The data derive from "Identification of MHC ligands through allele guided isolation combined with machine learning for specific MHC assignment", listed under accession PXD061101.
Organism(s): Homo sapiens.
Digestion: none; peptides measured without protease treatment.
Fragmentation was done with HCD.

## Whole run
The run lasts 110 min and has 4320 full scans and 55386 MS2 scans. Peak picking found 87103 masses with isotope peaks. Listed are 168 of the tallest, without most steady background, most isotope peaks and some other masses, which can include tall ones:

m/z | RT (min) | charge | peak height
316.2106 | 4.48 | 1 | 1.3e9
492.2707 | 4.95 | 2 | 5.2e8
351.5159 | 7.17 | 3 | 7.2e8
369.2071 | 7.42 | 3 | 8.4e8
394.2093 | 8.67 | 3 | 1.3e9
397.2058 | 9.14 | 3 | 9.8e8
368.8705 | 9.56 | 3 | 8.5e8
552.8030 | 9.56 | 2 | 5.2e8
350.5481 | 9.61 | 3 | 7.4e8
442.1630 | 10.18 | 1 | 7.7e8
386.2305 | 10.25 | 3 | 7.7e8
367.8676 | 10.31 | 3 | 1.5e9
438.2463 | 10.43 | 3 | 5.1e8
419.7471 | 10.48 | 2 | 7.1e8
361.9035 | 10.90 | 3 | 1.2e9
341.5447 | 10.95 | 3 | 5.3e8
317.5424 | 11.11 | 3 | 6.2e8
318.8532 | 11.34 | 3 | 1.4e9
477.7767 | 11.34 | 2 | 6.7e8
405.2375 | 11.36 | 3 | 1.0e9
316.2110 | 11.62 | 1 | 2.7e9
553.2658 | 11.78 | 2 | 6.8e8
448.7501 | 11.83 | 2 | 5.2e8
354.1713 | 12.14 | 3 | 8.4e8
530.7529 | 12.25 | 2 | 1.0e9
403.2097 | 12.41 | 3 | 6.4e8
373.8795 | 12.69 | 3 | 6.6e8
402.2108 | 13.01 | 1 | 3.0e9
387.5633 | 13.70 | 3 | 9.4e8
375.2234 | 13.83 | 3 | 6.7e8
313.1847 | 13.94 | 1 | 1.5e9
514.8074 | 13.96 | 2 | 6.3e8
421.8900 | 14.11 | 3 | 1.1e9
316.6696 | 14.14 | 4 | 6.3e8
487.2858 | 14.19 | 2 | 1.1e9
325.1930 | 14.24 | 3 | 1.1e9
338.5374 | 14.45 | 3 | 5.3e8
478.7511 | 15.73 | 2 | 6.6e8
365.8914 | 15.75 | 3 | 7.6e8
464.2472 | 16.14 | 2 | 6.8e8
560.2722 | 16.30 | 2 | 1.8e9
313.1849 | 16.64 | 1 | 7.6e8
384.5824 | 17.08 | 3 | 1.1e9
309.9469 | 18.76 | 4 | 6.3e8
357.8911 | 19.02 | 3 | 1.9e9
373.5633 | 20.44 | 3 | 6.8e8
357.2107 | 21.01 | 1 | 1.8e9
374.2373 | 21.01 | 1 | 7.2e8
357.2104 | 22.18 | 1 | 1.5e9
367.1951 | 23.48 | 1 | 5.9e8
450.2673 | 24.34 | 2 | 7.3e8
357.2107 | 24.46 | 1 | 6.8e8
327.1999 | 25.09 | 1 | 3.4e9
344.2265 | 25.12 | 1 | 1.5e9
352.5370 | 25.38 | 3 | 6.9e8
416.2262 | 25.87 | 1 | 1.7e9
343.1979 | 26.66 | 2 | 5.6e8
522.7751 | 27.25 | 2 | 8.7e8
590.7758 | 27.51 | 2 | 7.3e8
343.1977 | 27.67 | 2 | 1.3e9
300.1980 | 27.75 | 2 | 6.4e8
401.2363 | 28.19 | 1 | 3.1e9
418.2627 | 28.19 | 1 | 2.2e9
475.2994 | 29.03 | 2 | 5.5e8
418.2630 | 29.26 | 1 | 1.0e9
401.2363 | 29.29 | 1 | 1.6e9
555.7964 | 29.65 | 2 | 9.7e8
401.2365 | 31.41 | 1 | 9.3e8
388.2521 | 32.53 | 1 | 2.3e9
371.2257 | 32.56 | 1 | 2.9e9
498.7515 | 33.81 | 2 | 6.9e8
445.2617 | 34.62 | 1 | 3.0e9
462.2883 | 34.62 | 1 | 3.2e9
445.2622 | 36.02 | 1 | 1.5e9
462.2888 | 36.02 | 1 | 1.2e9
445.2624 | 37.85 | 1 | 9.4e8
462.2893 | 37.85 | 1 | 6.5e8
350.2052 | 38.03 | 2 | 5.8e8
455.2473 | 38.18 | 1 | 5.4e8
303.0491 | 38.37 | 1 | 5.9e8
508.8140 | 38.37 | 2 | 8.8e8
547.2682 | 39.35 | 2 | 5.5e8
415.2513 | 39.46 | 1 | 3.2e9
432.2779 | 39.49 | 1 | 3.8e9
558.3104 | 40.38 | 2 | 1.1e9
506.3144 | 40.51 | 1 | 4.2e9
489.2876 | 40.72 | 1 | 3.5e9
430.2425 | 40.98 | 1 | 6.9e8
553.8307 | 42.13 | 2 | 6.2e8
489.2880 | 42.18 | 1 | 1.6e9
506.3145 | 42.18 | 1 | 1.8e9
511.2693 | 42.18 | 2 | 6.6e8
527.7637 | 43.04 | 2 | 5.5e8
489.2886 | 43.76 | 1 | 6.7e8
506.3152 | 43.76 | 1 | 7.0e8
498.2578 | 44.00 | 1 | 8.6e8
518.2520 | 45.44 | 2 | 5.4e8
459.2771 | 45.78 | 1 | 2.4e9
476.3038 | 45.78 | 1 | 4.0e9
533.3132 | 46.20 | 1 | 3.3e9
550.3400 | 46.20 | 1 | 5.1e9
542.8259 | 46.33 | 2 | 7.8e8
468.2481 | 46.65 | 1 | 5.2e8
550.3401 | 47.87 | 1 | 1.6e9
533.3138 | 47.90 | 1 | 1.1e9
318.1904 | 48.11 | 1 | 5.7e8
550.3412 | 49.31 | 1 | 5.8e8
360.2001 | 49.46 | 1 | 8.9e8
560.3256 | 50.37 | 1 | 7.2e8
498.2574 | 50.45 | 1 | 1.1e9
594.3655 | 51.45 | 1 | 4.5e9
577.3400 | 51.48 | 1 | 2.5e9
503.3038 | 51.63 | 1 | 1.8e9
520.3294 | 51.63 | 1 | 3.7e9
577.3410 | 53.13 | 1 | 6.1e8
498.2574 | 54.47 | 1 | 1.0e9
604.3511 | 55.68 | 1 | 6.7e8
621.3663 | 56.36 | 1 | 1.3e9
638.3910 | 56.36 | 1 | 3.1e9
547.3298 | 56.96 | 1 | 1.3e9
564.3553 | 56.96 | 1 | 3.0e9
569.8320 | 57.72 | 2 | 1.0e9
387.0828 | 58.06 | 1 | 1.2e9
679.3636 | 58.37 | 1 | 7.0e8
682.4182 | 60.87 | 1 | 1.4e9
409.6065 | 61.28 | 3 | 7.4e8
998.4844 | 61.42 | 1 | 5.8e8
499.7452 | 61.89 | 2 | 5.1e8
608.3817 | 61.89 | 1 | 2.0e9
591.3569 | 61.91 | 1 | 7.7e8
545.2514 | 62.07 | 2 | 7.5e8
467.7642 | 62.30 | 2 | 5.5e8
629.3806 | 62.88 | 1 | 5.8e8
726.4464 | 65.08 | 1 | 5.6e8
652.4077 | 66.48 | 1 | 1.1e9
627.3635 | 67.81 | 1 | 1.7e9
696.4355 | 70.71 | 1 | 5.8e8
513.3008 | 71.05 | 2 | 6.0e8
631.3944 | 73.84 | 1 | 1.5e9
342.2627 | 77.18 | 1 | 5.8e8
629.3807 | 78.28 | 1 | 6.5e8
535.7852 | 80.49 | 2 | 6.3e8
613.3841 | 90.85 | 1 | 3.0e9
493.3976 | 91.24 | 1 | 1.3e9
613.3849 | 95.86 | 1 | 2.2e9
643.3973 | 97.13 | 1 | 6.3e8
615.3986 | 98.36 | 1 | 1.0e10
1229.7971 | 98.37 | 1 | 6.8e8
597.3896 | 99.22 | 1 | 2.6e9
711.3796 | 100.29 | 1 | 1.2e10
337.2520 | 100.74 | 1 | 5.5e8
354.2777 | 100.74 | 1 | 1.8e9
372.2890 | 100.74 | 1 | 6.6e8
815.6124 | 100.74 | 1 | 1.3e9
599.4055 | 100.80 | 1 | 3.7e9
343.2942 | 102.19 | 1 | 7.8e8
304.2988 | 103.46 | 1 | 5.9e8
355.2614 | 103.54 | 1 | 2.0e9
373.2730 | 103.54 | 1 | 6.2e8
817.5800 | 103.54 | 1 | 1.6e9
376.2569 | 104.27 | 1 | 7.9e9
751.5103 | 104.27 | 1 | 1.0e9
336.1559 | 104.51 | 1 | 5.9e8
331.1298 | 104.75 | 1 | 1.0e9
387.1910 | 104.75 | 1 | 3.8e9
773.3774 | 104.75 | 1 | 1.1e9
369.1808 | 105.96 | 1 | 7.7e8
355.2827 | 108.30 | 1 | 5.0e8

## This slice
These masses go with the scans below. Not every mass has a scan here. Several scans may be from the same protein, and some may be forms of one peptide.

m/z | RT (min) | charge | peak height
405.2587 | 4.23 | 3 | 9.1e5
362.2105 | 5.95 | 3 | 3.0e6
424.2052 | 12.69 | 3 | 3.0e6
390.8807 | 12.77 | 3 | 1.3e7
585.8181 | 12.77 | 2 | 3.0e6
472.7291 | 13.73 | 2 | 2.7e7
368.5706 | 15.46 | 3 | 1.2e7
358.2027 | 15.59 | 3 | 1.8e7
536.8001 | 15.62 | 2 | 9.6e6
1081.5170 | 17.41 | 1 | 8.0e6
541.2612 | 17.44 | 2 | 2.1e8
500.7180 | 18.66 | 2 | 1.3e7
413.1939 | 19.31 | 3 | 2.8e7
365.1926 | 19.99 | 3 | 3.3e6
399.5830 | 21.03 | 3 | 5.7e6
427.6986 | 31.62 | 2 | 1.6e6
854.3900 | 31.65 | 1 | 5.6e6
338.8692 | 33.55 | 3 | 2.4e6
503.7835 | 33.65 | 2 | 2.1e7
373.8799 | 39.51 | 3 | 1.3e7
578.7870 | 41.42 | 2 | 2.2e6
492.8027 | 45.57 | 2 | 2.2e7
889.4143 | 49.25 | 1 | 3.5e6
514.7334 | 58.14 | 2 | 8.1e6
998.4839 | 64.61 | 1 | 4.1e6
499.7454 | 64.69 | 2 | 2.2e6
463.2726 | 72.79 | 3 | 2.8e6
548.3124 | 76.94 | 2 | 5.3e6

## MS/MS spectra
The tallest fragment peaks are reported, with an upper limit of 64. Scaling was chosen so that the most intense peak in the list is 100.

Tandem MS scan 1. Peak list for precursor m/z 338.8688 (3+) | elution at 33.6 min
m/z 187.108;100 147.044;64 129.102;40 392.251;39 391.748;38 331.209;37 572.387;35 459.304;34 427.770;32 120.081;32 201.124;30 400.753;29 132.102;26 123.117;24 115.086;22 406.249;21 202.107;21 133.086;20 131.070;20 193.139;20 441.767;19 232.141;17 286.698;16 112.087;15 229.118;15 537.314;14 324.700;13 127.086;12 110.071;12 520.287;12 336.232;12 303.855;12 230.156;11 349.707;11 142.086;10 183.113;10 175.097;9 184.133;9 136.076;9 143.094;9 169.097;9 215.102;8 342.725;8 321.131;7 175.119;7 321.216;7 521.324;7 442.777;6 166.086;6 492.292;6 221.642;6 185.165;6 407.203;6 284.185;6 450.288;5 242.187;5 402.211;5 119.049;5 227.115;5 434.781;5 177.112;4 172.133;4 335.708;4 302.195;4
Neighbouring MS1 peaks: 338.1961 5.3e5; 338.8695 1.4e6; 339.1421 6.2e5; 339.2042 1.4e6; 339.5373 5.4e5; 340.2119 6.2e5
Matches:
1. DVEVLKVGR (99%)
Peaks accounted for: 187.108 (a2), 391.748 (y7-H2O 2+), 331.209 (y3), 572.387 (y5), 459.304 (y4), 400.753 (y7 2+), 232.141 (y2), 286.698 (y5 2+), 112.087 (imm R-NH3), 336.232 (y6 2+), 230.156 (y4 2+), 215.102 (b2), 175.119 (y1), 221.642 (y4-NH3 2+), 450.288 (y8 2+)

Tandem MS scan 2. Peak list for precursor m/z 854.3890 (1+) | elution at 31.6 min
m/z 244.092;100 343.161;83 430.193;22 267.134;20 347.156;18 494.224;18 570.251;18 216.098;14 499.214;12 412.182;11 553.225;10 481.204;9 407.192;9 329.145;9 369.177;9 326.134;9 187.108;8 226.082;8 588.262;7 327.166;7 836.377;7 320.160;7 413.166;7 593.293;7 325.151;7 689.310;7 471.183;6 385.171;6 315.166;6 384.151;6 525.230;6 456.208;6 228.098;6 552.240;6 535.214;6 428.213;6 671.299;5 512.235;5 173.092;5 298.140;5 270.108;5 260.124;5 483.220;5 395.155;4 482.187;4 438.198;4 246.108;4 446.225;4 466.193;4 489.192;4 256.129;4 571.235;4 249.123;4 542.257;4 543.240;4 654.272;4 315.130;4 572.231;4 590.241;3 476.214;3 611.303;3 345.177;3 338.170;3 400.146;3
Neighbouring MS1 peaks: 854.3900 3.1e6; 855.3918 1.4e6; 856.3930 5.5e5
Matches:
1. NEVSSATF (99%)
Peaks accounted for: 244.092 (b2), 343.161 (b3), 430.193 (b4), 267.134 (y2), 347.156 (int(SSAT)), 494.224 (y5-H2O), 570.251 (b6-H2O), 216.098 (a2), 499.214 (b5-H2O), 412.182 (b4-H2O), 407.192 (y4-H2O), 187.108 (int(VS)), 588.262 (b6), 836.377 (p-H2O), 320.160 (y3-H2O), 413.166 (b4-NH3), 593.293 (y6-H2O), 689.310 (b7), 315.166 (a3), 228.098 (int(SSA-H2O)), 671.299 (b7-H2O), 512.235 (y5), 173.092 (int(AT)), 260.124 (int(SAT)), 246.108 (int(SSA)), 571.235 (b6-NH3), 249.123 (y2-H2O), 611.303 (y6), 345.177 (int(VSSA)), 338.170 (y3)

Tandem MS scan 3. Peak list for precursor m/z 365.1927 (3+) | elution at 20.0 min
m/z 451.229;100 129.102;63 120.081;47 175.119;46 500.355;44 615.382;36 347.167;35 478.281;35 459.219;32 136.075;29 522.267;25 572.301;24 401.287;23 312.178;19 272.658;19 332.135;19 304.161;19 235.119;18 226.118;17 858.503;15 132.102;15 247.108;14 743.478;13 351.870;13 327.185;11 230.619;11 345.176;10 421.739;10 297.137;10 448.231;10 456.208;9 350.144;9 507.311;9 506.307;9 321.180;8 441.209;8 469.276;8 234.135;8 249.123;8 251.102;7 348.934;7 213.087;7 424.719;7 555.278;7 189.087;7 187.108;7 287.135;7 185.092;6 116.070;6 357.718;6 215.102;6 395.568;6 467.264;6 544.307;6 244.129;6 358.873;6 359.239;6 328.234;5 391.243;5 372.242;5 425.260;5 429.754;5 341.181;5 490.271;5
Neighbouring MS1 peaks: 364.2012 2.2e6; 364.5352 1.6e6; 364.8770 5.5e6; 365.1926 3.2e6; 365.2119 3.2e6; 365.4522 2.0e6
Matches:
1. DTKNIAFER (98%)
Peaks accounted for: 451.229 (y3), 120.081 (imm F), 175.119 (y1), 459.219 (b4), 522.267 (y4), 572.301 (b5), 304.161 (y2), 226.118 (y3 2+), 345.176 (b3), 441.209 (b4-H2O), 555.278 (b5-NH3), 189.087 (a2), 287.135 (y2-NH3), 544.307 (a5)
Further peaks fit a co-eluting peptide: HPDKDVRLL (3+), giving 132.102 (y1), 235.119 (b2), 350.144 (b3), 401.287 (y3), 500.355 (y4), 615.382 (y5), 743.478 (y6), 858.503 (y7)

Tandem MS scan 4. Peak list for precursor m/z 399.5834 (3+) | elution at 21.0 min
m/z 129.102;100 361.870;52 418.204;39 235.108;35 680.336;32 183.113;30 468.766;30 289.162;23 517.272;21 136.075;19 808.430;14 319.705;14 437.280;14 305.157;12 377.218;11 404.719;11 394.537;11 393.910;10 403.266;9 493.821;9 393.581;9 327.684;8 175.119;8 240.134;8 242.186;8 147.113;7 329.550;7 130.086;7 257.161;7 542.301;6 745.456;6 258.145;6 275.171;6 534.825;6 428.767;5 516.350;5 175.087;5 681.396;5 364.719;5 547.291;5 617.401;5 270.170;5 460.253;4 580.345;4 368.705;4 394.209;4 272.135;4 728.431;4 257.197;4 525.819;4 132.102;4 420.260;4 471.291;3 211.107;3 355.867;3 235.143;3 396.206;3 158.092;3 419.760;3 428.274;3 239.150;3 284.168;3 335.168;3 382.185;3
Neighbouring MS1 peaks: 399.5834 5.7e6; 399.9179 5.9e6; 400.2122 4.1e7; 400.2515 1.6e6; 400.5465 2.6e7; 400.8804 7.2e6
Matches:
1. [-17.0265]-QVLKQTLKQK (99%)
Peaks accounted for: 129.102 (y1-H2O), 183.113 (a2), 437.280 (y7 2+), 393.910 (p-NH3 3+), 403.266 (y3), 493.821 (y8 2+), 393.581 (p-H2O 3+), 147.113 (y1), 329.550 (y8 3+), 130.086 (y1-NH3), 257.161 (y2-H2O), 745.456 (y6), 258.145 (y2-NH3), 275.171 (y2), 428.767 (y7-NH3 2+), 516.350 (y4), 681.396 (b6), 364.719 (y6-NH3 2+), 617.401 (y5), 580.345 (b5), 728.431 (y6-NH3), 525.819 (b9 2+), 471.291 (int(LKQT)), 211.107 (b2), 428.274 (y7-H2O 2+)
Further peaks fit a co-eluting peptide: DFKKYVENR (3+), giving 175.119 (y1), 289.162 (y2), 418.204 (y3), 517.272 (y4), 680.336 (y5), 808.430 (y6)

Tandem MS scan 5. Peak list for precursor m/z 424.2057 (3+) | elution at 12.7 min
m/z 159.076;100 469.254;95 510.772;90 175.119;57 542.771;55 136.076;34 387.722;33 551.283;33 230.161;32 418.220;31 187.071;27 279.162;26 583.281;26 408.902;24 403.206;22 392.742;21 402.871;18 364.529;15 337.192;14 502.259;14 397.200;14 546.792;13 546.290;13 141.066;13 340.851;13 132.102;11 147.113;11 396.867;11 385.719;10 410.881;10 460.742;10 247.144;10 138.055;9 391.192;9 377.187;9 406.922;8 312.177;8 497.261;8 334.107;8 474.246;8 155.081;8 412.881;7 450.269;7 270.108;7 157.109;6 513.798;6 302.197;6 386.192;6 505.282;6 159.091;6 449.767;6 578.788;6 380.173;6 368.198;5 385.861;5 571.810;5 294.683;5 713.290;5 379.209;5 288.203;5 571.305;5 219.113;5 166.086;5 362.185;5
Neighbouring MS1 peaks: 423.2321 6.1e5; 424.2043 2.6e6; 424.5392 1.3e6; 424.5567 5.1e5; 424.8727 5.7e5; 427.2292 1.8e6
Matches:
1. DAM[+15.9949]YWEKRR (99%)
Peaks accounted for: 159.076 (a2), 469.254 (y6 2+), 510.772 (y7-CH4SO 2+), 175.119 (y1), 542.771 (y7 2+), 136.076 (imm Y), 387.722 (y5 2+), 230.161 (y3 2+), 187.071 (b2), 403.206 (p-CH4SO 3+ iso1), 402.871 (p-CH4SO 3+), 460.742 (y6-NH3 2+), 334.107 (b3), 270.108 (b3-CH4SO), 157.109 (y1-H2O), 386.192 (y8 3+ iso1), 159.091 (imm W), 385.861 (y8 3+), 294.683 (y4 2+), 379.209 (y5-NH3 2+), 362.185 (y7 3+)

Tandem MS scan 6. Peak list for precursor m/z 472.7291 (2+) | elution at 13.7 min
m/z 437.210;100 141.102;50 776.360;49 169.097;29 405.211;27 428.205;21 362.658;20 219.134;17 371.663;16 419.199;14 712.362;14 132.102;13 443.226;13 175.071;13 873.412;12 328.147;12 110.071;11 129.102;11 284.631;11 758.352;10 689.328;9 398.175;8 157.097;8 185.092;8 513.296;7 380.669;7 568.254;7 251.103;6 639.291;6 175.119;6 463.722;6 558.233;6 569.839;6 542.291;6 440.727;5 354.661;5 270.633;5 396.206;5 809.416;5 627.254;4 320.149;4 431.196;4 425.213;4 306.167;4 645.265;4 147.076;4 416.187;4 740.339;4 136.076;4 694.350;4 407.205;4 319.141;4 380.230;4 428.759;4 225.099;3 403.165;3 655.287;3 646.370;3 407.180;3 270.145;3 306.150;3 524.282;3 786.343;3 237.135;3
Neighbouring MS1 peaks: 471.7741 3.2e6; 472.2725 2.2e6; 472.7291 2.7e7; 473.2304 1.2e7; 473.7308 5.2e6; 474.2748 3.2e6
Matches:
1. APSM[+15.9949]VHSSL (99%)
Peaks accounted for: 437.210 (y8 2+), 141.102 (a2), 776.360 (y7), 169.097 (b2), 405.211 (y8-CH4SO 2+), 428.205 (y8-H2O 2+), 219.134 (y2), 712.362 (y7-CH4SO), 132.102 (y1), 443.226 (y4), 175.071 (int(SS)), 873.412 (y8), 110.071 (imm H), 758.352 (y7-H2O), 689.328 (y6), 398.175 (b8-H2O 2+), 157.097 (int(PS-CO)), 185.092 (int(PS)), 568.254 (int(PSM[+15.9949]VH)), 639.291 (b6), 463.722 (p-H2O 2+), 542.291 (y5), 440.727 (p-CH4SO 2+), 354.661 (b7-H2O 2+), 809.416 (y8-CH4SO), 320.149 (b6 2+), 431.196 (int(PSM[+15.9949]V)), 425.213 (y4-H2O), 306.167 (y3), 147.076 (int(SS-CO)), 225.099 (int(HS)), 403.165 (b4), 655.287 (int(PSM[+15.9949]VHS)), 407.180 (b8 2+), 524.282 (y5-H2O), 237.135 (int(VH))

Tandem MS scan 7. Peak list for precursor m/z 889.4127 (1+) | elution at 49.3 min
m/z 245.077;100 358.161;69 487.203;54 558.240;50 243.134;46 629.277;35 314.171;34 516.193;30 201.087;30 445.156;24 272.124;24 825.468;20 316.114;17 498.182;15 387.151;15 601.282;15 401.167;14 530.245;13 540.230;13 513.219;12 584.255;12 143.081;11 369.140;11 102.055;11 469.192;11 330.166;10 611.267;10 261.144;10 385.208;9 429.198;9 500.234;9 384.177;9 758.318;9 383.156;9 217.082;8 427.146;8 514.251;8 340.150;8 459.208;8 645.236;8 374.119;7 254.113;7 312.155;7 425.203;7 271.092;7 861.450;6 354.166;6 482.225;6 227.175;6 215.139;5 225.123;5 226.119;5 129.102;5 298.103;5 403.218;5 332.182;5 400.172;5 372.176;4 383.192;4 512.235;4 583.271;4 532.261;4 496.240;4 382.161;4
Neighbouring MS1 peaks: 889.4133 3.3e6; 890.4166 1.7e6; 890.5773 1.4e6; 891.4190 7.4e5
Matches:
1. DEIEAAEL (99%)
Peaks accounted for: 245.077 (b2), 358.161 (b3), 487.203 (b4), 558.240 (b5), 243.134 (y2-H2O), 629.277 (b6), 314.171 (y3-H2O), 201.087 (int(EA)), 272.124 (int(EAA)), 601.282 (a6), 401.167 (int(EAAE)), 530.245 (a5), 540.230 (b5-H2O), 143.081 (int(AA)), 102.055 (imm E), 469.192 (b4-H2O), 330.166 (a3), 611.267 (b6-H2O), 261.144 (y2), 385.208 (y4-H2O), 758.318 (b7), 217.082 (a2), 514.251 (y5-H2O), 459.208 (a4), 254.113 (int(EAA-H2O)), 354.166 (int(EIE-H2O)), 403.218 (y4), 332.182 (y3), 372.176 (int(EIE)), 532.261 (y5)

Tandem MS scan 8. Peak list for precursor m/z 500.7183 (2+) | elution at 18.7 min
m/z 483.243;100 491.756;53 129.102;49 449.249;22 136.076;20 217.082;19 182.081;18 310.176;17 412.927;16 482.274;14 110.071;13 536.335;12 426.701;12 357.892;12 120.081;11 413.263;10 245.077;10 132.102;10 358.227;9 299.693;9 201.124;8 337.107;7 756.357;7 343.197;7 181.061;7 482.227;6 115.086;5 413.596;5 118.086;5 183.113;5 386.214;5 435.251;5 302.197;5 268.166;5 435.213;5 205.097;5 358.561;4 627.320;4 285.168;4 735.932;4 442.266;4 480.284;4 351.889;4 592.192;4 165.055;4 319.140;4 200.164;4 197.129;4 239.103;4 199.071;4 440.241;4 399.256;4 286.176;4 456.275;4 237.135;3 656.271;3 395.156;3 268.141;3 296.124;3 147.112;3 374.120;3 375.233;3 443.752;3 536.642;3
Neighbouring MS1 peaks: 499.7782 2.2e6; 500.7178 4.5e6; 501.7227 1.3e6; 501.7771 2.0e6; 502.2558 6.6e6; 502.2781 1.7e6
Matches:
1. DEEM[+15.9949]AVKY (99%)
Peaks accounted for: 136.076 (imm Y), 217.082 (a2), 182.081 (y1), 310.176 (y2), 245.077 (b2), 756.357 (y6), 627.320 (y5), 480.284 (y4), 592.192 (b5), 374.120 (b3)

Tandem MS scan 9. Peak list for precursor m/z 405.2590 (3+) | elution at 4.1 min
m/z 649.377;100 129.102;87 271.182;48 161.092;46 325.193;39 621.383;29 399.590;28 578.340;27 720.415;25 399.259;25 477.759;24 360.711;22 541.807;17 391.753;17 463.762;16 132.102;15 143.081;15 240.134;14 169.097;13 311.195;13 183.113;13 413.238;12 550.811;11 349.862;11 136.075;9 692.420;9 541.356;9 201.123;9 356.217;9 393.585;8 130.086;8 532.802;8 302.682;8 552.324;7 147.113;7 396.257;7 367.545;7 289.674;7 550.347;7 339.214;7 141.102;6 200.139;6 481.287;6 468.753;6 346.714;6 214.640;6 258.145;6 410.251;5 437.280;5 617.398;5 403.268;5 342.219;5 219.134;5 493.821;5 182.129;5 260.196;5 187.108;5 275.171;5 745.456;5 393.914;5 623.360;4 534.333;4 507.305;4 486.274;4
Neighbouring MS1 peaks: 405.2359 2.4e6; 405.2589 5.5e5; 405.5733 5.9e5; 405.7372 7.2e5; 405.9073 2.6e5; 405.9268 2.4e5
Relative to scan 4, this peptide measures about 17.03 Da heavier. Shared peaks include that scan's y1, y2, y3, y5, y6, y7 2+ and y8 2+. Moved by the same mass, divided by the ion's charge: that scan's b9 2+ to 534.333.
Matches:
1. QVLKQTLKQK (90%)
Peaks accounted for: 129.102 (y1-H2O), 399.590 (p-H2O 3+ iso1), 399.259 (p-H2O 3+), 130.086 (y1-NH3), 147.113 (y1), 200.139 (a2), 258.145 (y2-NH3), 437.280 (y7 2+), 617.398 (y5), 403.268 (y3), 493.821 (y8 2+), 275.171 (y2), 745.456 (y6), 534.333 (b9 2+)

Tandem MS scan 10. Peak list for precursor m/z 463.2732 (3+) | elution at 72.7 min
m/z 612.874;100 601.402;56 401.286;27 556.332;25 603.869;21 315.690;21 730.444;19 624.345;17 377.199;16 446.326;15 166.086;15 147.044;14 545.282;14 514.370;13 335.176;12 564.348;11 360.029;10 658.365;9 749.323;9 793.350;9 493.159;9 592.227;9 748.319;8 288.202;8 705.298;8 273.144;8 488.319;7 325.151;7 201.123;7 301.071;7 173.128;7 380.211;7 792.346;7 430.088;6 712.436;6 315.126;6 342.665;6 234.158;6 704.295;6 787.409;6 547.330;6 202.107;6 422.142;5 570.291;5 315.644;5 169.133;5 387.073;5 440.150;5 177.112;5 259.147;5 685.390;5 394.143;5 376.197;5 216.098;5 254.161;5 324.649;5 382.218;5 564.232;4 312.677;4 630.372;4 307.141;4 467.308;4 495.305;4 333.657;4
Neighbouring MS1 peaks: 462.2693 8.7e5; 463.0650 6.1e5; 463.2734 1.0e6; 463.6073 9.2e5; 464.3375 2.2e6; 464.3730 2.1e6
Matches:
1. YPRQLESLIRL (99%)
Peaks accounted for: 612.874 (y10 2+), 601.402 (y5), 401.286 (y3), 603.869 (y10-H2O 2+), 730.444 (y6), 624.345 (int(PRQLE)), 545.282 (b4), 514.370 (y4), 564.348 (y9 2+), 658.365 (b5), 288.202 (y2), 273.144 (b4 2+), 201.123 (int(SL)), 173.128 (int(SL-CO)), 712.436 (y6-H2O), 787.409 (b6), 254.161 (int(PR)), 382.218 (int(PRQ)), 630.372 (a5), 495.305 (int(PRQL))

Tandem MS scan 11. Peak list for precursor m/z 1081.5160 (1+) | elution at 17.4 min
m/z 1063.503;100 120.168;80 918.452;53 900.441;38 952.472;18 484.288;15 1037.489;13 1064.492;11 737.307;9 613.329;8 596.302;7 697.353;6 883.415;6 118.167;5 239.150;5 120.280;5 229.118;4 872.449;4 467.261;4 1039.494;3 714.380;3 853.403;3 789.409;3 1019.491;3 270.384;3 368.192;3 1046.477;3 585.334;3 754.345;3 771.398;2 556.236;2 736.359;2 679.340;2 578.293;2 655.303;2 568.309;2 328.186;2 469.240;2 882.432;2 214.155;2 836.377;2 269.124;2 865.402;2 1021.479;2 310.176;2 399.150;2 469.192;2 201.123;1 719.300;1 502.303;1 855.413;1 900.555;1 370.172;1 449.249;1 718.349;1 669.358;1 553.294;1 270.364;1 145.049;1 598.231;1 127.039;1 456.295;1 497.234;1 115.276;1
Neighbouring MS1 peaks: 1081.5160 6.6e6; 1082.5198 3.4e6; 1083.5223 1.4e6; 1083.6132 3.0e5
Matches:
1. EVVRETGEY (99%)
Peaks accounted for: 1063.503 (p-H2O), 900.441 (b8), 952.472 (y8), 484.288 (b4), 1064.492 (p-NH3), 737.307 (y6-NH3), 613.329 (b5), 596.302 (b5-NH3), 697.353 (b6-NH3), 883.415 (b8-NH3), 229.118 (b2), 872.449 (a8), 467.261 (b4-NH3), 714.380 (b6), 853.403 (y7), 585.334 (a5), 771.398 (b7), 328.186 (b3), 882.432 (b8-H2O), 836.377 (y7-NH3), 469.192 (y4), 201.123 (a2), 598.231 (y5), 456.295 (a4)

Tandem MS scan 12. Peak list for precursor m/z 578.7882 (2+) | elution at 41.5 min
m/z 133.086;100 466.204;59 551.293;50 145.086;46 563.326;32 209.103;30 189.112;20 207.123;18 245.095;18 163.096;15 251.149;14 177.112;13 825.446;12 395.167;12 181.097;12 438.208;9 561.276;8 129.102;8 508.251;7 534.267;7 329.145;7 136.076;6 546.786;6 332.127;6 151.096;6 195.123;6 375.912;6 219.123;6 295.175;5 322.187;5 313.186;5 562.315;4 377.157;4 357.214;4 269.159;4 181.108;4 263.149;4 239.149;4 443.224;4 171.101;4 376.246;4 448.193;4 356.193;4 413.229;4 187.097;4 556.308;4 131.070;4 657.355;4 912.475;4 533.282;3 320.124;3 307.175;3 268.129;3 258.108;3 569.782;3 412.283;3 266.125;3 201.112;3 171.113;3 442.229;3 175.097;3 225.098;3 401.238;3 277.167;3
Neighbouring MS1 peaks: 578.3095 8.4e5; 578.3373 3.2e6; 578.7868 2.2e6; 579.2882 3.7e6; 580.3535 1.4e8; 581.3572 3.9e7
Matches:
1. M[+15.9949]PSPATLSHSL (90%)
Peaks accounted for: 245.095 (b2), 825.446 (y8), 181.097 (b2-CH4SO), 546.786 (p-CH4SO 2+), 332.127 (b3), 443.224 (y4), 356.193 (y3), 413.229 (y8 2+), 556.308 (y5), 657.355 (y6), 912.475 (y9), 268.129 (b3-CH4SO), 569.782 (p-H2O 2+)

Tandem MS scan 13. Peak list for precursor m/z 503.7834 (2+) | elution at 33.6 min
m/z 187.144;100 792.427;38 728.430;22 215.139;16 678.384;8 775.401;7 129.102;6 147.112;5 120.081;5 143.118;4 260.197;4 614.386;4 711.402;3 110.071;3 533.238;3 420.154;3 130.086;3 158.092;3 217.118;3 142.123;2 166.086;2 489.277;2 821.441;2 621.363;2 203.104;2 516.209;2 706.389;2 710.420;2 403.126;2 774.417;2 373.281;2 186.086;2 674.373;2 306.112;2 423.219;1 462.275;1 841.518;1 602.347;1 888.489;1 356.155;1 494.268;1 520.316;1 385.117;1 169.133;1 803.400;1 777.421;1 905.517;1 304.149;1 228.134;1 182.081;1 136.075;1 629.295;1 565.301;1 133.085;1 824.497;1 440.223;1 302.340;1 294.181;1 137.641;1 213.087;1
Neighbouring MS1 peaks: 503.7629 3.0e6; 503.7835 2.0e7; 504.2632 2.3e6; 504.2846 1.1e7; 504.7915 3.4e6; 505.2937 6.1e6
Matches:
1. TLNGTM[+15.9949]ILK (99%)
Peaks accounted for: 187.144 (a2), 792.427 (y7), 728.430 (y7-CH4SO), 215.139 (b2), 678.384 (y6), 775.401 (y7-NH3), 129.102 (y1-H2O), 147.112 (y1), 260.197 (y2), 614.386 (y6-CH4SO), 420.154 (int(NGTM[+15.9949])), 130.086 (y1-NH3), 621.363 (y5), 774.417 (y7-H2O), 373.281 (y3), 306.112 (int(GTM[+15.9949])), 841.518 (y8-CH4SO), 888.489 (y8-NH3), 520.316 (y4), 905.517 (y8), 228.134 (int(LN))

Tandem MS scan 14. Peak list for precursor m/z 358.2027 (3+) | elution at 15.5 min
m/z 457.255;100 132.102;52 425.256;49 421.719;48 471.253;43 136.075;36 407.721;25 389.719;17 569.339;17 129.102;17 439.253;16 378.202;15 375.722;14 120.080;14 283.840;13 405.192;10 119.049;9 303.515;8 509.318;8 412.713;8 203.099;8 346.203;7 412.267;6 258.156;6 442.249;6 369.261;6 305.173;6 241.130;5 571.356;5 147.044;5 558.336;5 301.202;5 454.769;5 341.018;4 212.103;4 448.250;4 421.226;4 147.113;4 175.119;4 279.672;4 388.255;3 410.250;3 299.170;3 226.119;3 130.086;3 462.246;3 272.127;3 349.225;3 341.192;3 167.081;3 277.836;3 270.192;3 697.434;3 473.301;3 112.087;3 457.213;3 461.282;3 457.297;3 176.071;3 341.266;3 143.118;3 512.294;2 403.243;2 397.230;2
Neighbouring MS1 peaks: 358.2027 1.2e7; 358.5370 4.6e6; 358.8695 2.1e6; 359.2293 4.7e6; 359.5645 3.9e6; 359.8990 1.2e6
Matches:
1. TRM[+15.9949]PPRSVL (99%)
Peaks accounted for: 132.102 (y1), 421.719 (b7 2+), 471.253 (b8 2+), 378.202 (b6 2+), 405.192 (b3), 412.713 (b7-H2O 2+), 203.099 (b3 2+), 258.156 (b2), 241.130 (b2-NH3), 571.356 (y5), 462.246 (b8-H2O 2+), 341.192 (b3-CH4SO), 112.087 (imm R-NH3)

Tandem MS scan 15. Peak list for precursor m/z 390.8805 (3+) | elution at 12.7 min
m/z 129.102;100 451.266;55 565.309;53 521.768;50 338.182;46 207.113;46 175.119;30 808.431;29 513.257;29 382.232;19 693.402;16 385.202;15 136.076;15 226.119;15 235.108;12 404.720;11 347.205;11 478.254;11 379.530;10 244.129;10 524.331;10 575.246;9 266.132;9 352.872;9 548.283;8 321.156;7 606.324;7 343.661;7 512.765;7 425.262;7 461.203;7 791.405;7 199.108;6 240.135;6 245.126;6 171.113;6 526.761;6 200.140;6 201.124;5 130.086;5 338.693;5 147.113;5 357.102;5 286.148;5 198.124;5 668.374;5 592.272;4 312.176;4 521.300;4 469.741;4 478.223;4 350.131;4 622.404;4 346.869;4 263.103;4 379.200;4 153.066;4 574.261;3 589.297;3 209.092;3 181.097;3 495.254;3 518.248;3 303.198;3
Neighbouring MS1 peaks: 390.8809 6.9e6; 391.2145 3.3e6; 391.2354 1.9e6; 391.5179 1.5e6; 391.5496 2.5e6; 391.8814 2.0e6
Matches:
1. KSFDKNLYR (99%)
Peaks accounted for: 451.266 (y3), 565.309 (y4), 521.768 (y8 2+), 338.182 (y2), 207.113 (int(SF-CO)), 175.119 (y1), 808.431 (y6), 513.257 (y8-NH3 2+), 693.402 (y5), 385.202 (p-NH3 3+), 136.076 (imm Y), 235.108 (int(SF)), 404.720 (y6 2+), 347.205 (y5 2+), 478.254 (y7 2+), 244.129 (int(DK)), 548.283 (y4-NH3), 321.156 (y2-NH3), 606.324 (b5), 512.765 (y8-H2O 2+), 461.203 (b4-NH3), 791.405 (y6-NH3), 199.108 (b2-NH3), 338.693 (y5-NH3 2+), 198.124 (b2-H2O), 469.741 (y7-NH3 2+), 263.103 (int(FD)), 589.297 (b5-NH3)

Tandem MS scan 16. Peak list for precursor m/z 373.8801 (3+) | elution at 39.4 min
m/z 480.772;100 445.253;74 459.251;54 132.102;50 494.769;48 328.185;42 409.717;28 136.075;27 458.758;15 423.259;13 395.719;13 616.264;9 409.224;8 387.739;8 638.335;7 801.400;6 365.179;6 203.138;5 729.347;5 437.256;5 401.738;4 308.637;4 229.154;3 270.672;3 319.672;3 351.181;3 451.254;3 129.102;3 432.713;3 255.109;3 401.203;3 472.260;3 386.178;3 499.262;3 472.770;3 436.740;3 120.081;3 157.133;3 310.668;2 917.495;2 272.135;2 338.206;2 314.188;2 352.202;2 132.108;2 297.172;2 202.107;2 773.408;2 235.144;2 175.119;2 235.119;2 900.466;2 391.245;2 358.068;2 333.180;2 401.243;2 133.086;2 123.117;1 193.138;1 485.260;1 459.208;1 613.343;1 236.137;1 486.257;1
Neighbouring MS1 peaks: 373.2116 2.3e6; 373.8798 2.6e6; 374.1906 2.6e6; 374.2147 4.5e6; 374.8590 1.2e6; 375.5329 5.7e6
Matches:
1. DRNIRYVAL (99%)
Peaks accounted for: 459.251 (b7 2+), 132.102 (y1), 494.769 (b8 2+), 328.185 (b5 2+), 409.717 (b6 2+), 136.075 (imm Y), 638.335 (b5-NH3), 801.400 (b6-NH3), 203.138 (y2), 319.672 (b5-NH3 2+), 255.109 (b2-NH3), 401.203 (b6-NH3 2+), 386.178 (b3), 499.262 (b4), 917.495 (b7), 272.135 (b2), 900.466 (b7-NH3), 486.257 (b8-NH3 2+)

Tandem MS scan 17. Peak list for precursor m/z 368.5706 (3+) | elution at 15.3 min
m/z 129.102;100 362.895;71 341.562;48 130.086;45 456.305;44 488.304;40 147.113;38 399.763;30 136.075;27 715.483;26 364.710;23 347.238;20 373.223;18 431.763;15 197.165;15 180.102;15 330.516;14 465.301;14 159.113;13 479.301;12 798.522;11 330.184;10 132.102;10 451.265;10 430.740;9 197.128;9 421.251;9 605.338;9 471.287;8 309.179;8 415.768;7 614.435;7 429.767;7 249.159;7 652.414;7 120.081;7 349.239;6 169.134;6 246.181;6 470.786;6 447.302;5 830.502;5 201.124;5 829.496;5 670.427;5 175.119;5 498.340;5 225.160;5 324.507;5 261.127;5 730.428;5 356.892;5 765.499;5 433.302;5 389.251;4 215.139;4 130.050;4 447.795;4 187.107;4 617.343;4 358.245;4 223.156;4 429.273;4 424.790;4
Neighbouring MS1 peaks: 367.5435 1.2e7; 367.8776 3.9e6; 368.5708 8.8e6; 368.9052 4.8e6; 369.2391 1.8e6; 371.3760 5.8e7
Matches:
1. KLM[+15.9949]TVRIVK (99%)
Peaks accounted for: 129.102 (y1-H2O), 362.895 (p-NH3 3+), 130.086 (y1-NH3), 456.305 (y8-CH4SO 2+), 488.304 (y8 2+), 147.113 (y1), 399.763 (y7-CH4SO 2+), 715.483 (y6), 364.710 (b6-NH3 2+), 347.238 (p-CH4SO 3+), 373.223 (b6 2+), 431.763 (y7 2+), 479.301 (b8 2+), 798.522 (y7-CH4SO), 421.251 (b7-NH3 2+), 614.435 (y5), 429.767 (b7 2+), 349.239 (y6-H2O 2+), 246.181 (y2), 470.786 (b8-NH3 2+), 498.340 (y4-NH3), 225.160 (b2-NH3), 358.245 (y6 2+)

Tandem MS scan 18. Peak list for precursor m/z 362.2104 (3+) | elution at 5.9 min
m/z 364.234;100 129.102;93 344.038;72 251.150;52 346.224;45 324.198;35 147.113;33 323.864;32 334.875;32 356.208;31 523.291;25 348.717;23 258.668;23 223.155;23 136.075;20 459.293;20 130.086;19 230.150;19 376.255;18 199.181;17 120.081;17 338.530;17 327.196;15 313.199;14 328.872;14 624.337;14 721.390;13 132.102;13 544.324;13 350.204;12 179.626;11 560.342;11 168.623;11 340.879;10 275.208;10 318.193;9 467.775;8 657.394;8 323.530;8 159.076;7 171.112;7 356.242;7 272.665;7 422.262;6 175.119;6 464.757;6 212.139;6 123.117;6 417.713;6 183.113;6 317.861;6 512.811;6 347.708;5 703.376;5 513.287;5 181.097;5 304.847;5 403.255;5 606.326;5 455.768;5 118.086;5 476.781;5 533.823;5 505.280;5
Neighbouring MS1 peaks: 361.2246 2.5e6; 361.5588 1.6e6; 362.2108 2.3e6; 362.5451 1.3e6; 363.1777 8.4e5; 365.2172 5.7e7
Matches:
1. HLIPTM[+15.9949]TKK (99%)
Peaks accounted for: 364.234 (b3), 129.102 (y1-H2O), 251.150 (b2), 346.224 (b3-H2O), 147.113 (y1), 356.208 (p-H2O 3+), 523.291 (y4), 223.155 (a2), 459.293 (y4-CH4SO), 130.086 (y1-NH3), 376.255 (y3), 624.337 (y5), 721.390 (y6), 544.324 (b5-H2O), 179.626 (y3-H2O 2+), 560.342 (y5-CH4SO), 340.879 (p-CH4SO 3+), 275.208 (y2), 657.394 (y6-CH4SO), 272.665 (b5-H2O 2+), 703.376 (y6-H2O), 606.326 (y5-H2O), 505.280 (y4-H2O)

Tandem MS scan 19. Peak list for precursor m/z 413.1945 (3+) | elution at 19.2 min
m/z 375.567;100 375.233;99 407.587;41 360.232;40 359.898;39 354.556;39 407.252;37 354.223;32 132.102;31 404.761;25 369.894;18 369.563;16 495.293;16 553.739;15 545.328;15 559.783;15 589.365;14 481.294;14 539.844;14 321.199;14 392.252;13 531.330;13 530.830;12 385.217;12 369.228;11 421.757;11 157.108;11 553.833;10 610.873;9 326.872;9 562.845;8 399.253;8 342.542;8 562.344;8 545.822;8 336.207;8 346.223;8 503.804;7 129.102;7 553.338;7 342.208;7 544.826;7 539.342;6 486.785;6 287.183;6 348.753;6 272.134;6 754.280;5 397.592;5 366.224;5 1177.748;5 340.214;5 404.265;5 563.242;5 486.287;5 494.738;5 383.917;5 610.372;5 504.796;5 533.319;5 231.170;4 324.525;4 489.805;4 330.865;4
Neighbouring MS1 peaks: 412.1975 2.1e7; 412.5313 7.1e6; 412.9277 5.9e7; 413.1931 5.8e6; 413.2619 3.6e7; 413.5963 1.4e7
Matches: unassigned

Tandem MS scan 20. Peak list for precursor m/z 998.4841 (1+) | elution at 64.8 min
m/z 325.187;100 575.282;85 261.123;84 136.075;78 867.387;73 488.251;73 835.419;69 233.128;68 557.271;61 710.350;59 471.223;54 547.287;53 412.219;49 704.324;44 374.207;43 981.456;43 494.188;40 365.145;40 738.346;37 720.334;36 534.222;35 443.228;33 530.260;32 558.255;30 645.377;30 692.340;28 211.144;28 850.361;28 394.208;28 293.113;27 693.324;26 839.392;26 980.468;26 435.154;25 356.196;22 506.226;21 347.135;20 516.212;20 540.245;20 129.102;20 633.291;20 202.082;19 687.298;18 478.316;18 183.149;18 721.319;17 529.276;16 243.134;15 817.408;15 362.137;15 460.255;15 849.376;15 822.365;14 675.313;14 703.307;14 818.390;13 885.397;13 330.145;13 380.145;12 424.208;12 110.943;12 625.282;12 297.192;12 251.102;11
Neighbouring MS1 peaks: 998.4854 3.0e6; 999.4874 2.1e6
Matches:
1. YPLNSYEL (99%)
Peaks accounted for: 325.187 (int(PLN)), 575.282 (b5), 261.123 (b2), 136.075 (imm Y), 867.387 (b7), 488.251 (b4), 835.419 (y7), 233.128 (a2), 557.271 (b5-H2O), 710.350 (a6), 471.223 (b4-NH3), 547.287 (a5), 412.219 (int(PLNS)), 704.324 (int(PLNSYE)), 374.207 (b3), 981.456 (p-NH3), 494.188 (int(NSYE)), 365.145 (int(NSY)), 738.346 (b6), 720.334 (b6-H2O), 558.255 (b5-NH3), 211.144 (int(PL)), 850.361 (b7-NH3), 293.113 (int(YE)), 839.392 (a7), 980.468 (p-H2O), 347.135 (int(NSY-H2O)), 202.082 (int(NS)), 183.149 (int(PL-CO)), 721.319 (b6-NH3), 243.134 (y2-H2O), 817.408 (y7-H2O), 362.137 (int(SYE-H2O)), 460.255 (a4), 849.376 (b7-H2O), 818.390 (y7-NH3), 380.145 (int(SYE)), 424.208 (y3), 625.282 (y5), 251.102 (int(SY))

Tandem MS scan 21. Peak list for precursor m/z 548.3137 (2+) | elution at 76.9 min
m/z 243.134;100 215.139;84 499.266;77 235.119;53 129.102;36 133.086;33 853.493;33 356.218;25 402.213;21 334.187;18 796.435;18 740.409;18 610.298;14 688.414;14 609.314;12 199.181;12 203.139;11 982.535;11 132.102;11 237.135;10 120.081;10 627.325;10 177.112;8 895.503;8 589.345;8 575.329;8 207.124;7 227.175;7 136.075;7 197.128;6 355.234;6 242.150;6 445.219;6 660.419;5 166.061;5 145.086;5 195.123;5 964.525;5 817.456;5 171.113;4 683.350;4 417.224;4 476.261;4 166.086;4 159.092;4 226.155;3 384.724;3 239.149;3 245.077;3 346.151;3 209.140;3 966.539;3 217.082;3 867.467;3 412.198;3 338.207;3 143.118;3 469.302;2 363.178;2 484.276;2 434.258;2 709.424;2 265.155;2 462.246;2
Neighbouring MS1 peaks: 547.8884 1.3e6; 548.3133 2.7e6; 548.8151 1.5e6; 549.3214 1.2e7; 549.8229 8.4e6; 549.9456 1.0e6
Matches:
1. LELLQPHVF (99%)
Peaks accounted for: 243.134 (b2), 215.139 (a2), 499.266 (y4), 235.119 (int(PH)), 853.493 (y7), 356.218 (b3), 402.213 (y3), 334.187 (int(PHV)), 740.409 (y6), 610.298 (y5-NH3), 199.181 (int(LL-CO)), 982.535 (y8), 237.135 (int(HV)), 120.081 (imm F), 627.325 (y5), 207.124 (int(PH-CO)), 227.175 (int(LL)), 355.234 (int(LLQ)), 242.150 (int(LQ)), 964.525 (y8-H2O), 476.261 (int(LQPH)), 166.086 (y1), 209.140 (int(HV-CO)), 338.207 (b3-H2O), 469.302 (b4), 363.178 (int(QPH)), 484.276 (int(ELLQ)), 265.155 (y2), 462.246 (int(QPHV))

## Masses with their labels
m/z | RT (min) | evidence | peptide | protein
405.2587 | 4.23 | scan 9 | QVLKQTLKQK | CYTIP
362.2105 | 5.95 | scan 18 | HLIPTM[+15.9949]TKK | FAM136A
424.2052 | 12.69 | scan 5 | DAM[+15.9949]YWEKRR | NFIL3
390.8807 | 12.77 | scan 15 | KSFDKNLYR | MCM4
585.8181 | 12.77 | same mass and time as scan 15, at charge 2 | KSFDKNLYR | MCM4
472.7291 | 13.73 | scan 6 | APSM[+15.9949]VHSSL | NFIL3
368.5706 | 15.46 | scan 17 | KLM[+15.9949]TVRIVK | RPS5
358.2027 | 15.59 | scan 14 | TRM[+15.9949]PPRSVL | INTS1
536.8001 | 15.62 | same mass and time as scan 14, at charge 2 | TRM[+15.9949]PPRSVL | INTS1
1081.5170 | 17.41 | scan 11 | EVVRETGEY | RNF40
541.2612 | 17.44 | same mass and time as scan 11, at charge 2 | EVVRETGEY | RNF40
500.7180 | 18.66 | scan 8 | DEEM[+15.9949]AVKY | MASTL
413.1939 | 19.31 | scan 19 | unknown | -
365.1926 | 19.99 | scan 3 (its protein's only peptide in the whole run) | DTKNIAFER | ANKRD13A (rests on one peptide)
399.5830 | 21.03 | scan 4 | [-17.0265]-QVLKQTLKQK | CYTIP
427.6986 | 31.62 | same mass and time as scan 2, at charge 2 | NEVSSATF | NFE2L2
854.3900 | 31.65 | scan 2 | NEVSSATF | NFE2L2
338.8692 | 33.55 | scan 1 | DVEVLKVGR | INTS1
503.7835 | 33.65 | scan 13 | TLNGTM[+15.9949]ILK | CYTIP
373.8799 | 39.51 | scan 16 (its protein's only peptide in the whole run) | DRNIRYVAL | AP1G2 (rests on one peptide)
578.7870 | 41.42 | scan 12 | M[+15.9949]PSPATLSHSL | NFE2L2
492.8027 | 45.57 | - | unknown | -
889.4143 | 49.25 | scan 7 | DEIEAAEL | INTS1
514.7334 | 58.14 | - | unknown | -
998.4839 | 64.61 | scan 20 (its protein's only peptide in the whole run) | YPLNSYEL | TMEM39A (rests on one peptide)
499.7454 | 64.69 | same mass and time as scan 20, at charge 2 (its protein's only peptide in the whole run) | YPLNSYEL | TMEM39A (rests on one peptide)
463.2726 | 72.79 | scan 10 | YPRQLESLIRL | MCM4
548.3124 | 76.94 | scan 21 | LELLQPHVF | INTS1

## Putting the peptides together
- Scans 1, 7, 14 and 21: 4 peptides of Integrator complex subunit 1 (INTS1, Q8N201). These scans cover residues 124-131, 259-267, 690-698 and 1915-1923 of its 2190 residues.
- Scans 2 and 12: 2 peptides of Nuclear factor erythroid 2-related factor 2 (NFE2L2, Q16236). These scans cover residues 133-140 and 299-309 of its 605 residues.
- Scans 4, 9 and 13: 2 peptides of Cytohesin-interacting protein (CYTIP, O60759). These scans cover residues 162-170 and 179-188 of its 359 residues.
- Scans 5 and 6: 2 peptides of Nuclear factor interleukin-3-regulated protein (NFIL3, Q16649). These scans cover residues 73-81 and 370-378 of its 462 residues.
- Scans 10 and 15: 2 peptides of DNA replication licensing factor MCM4 (MCM4, P33991). These scans cover residues 216-224 and 730-740 of its 863 residues.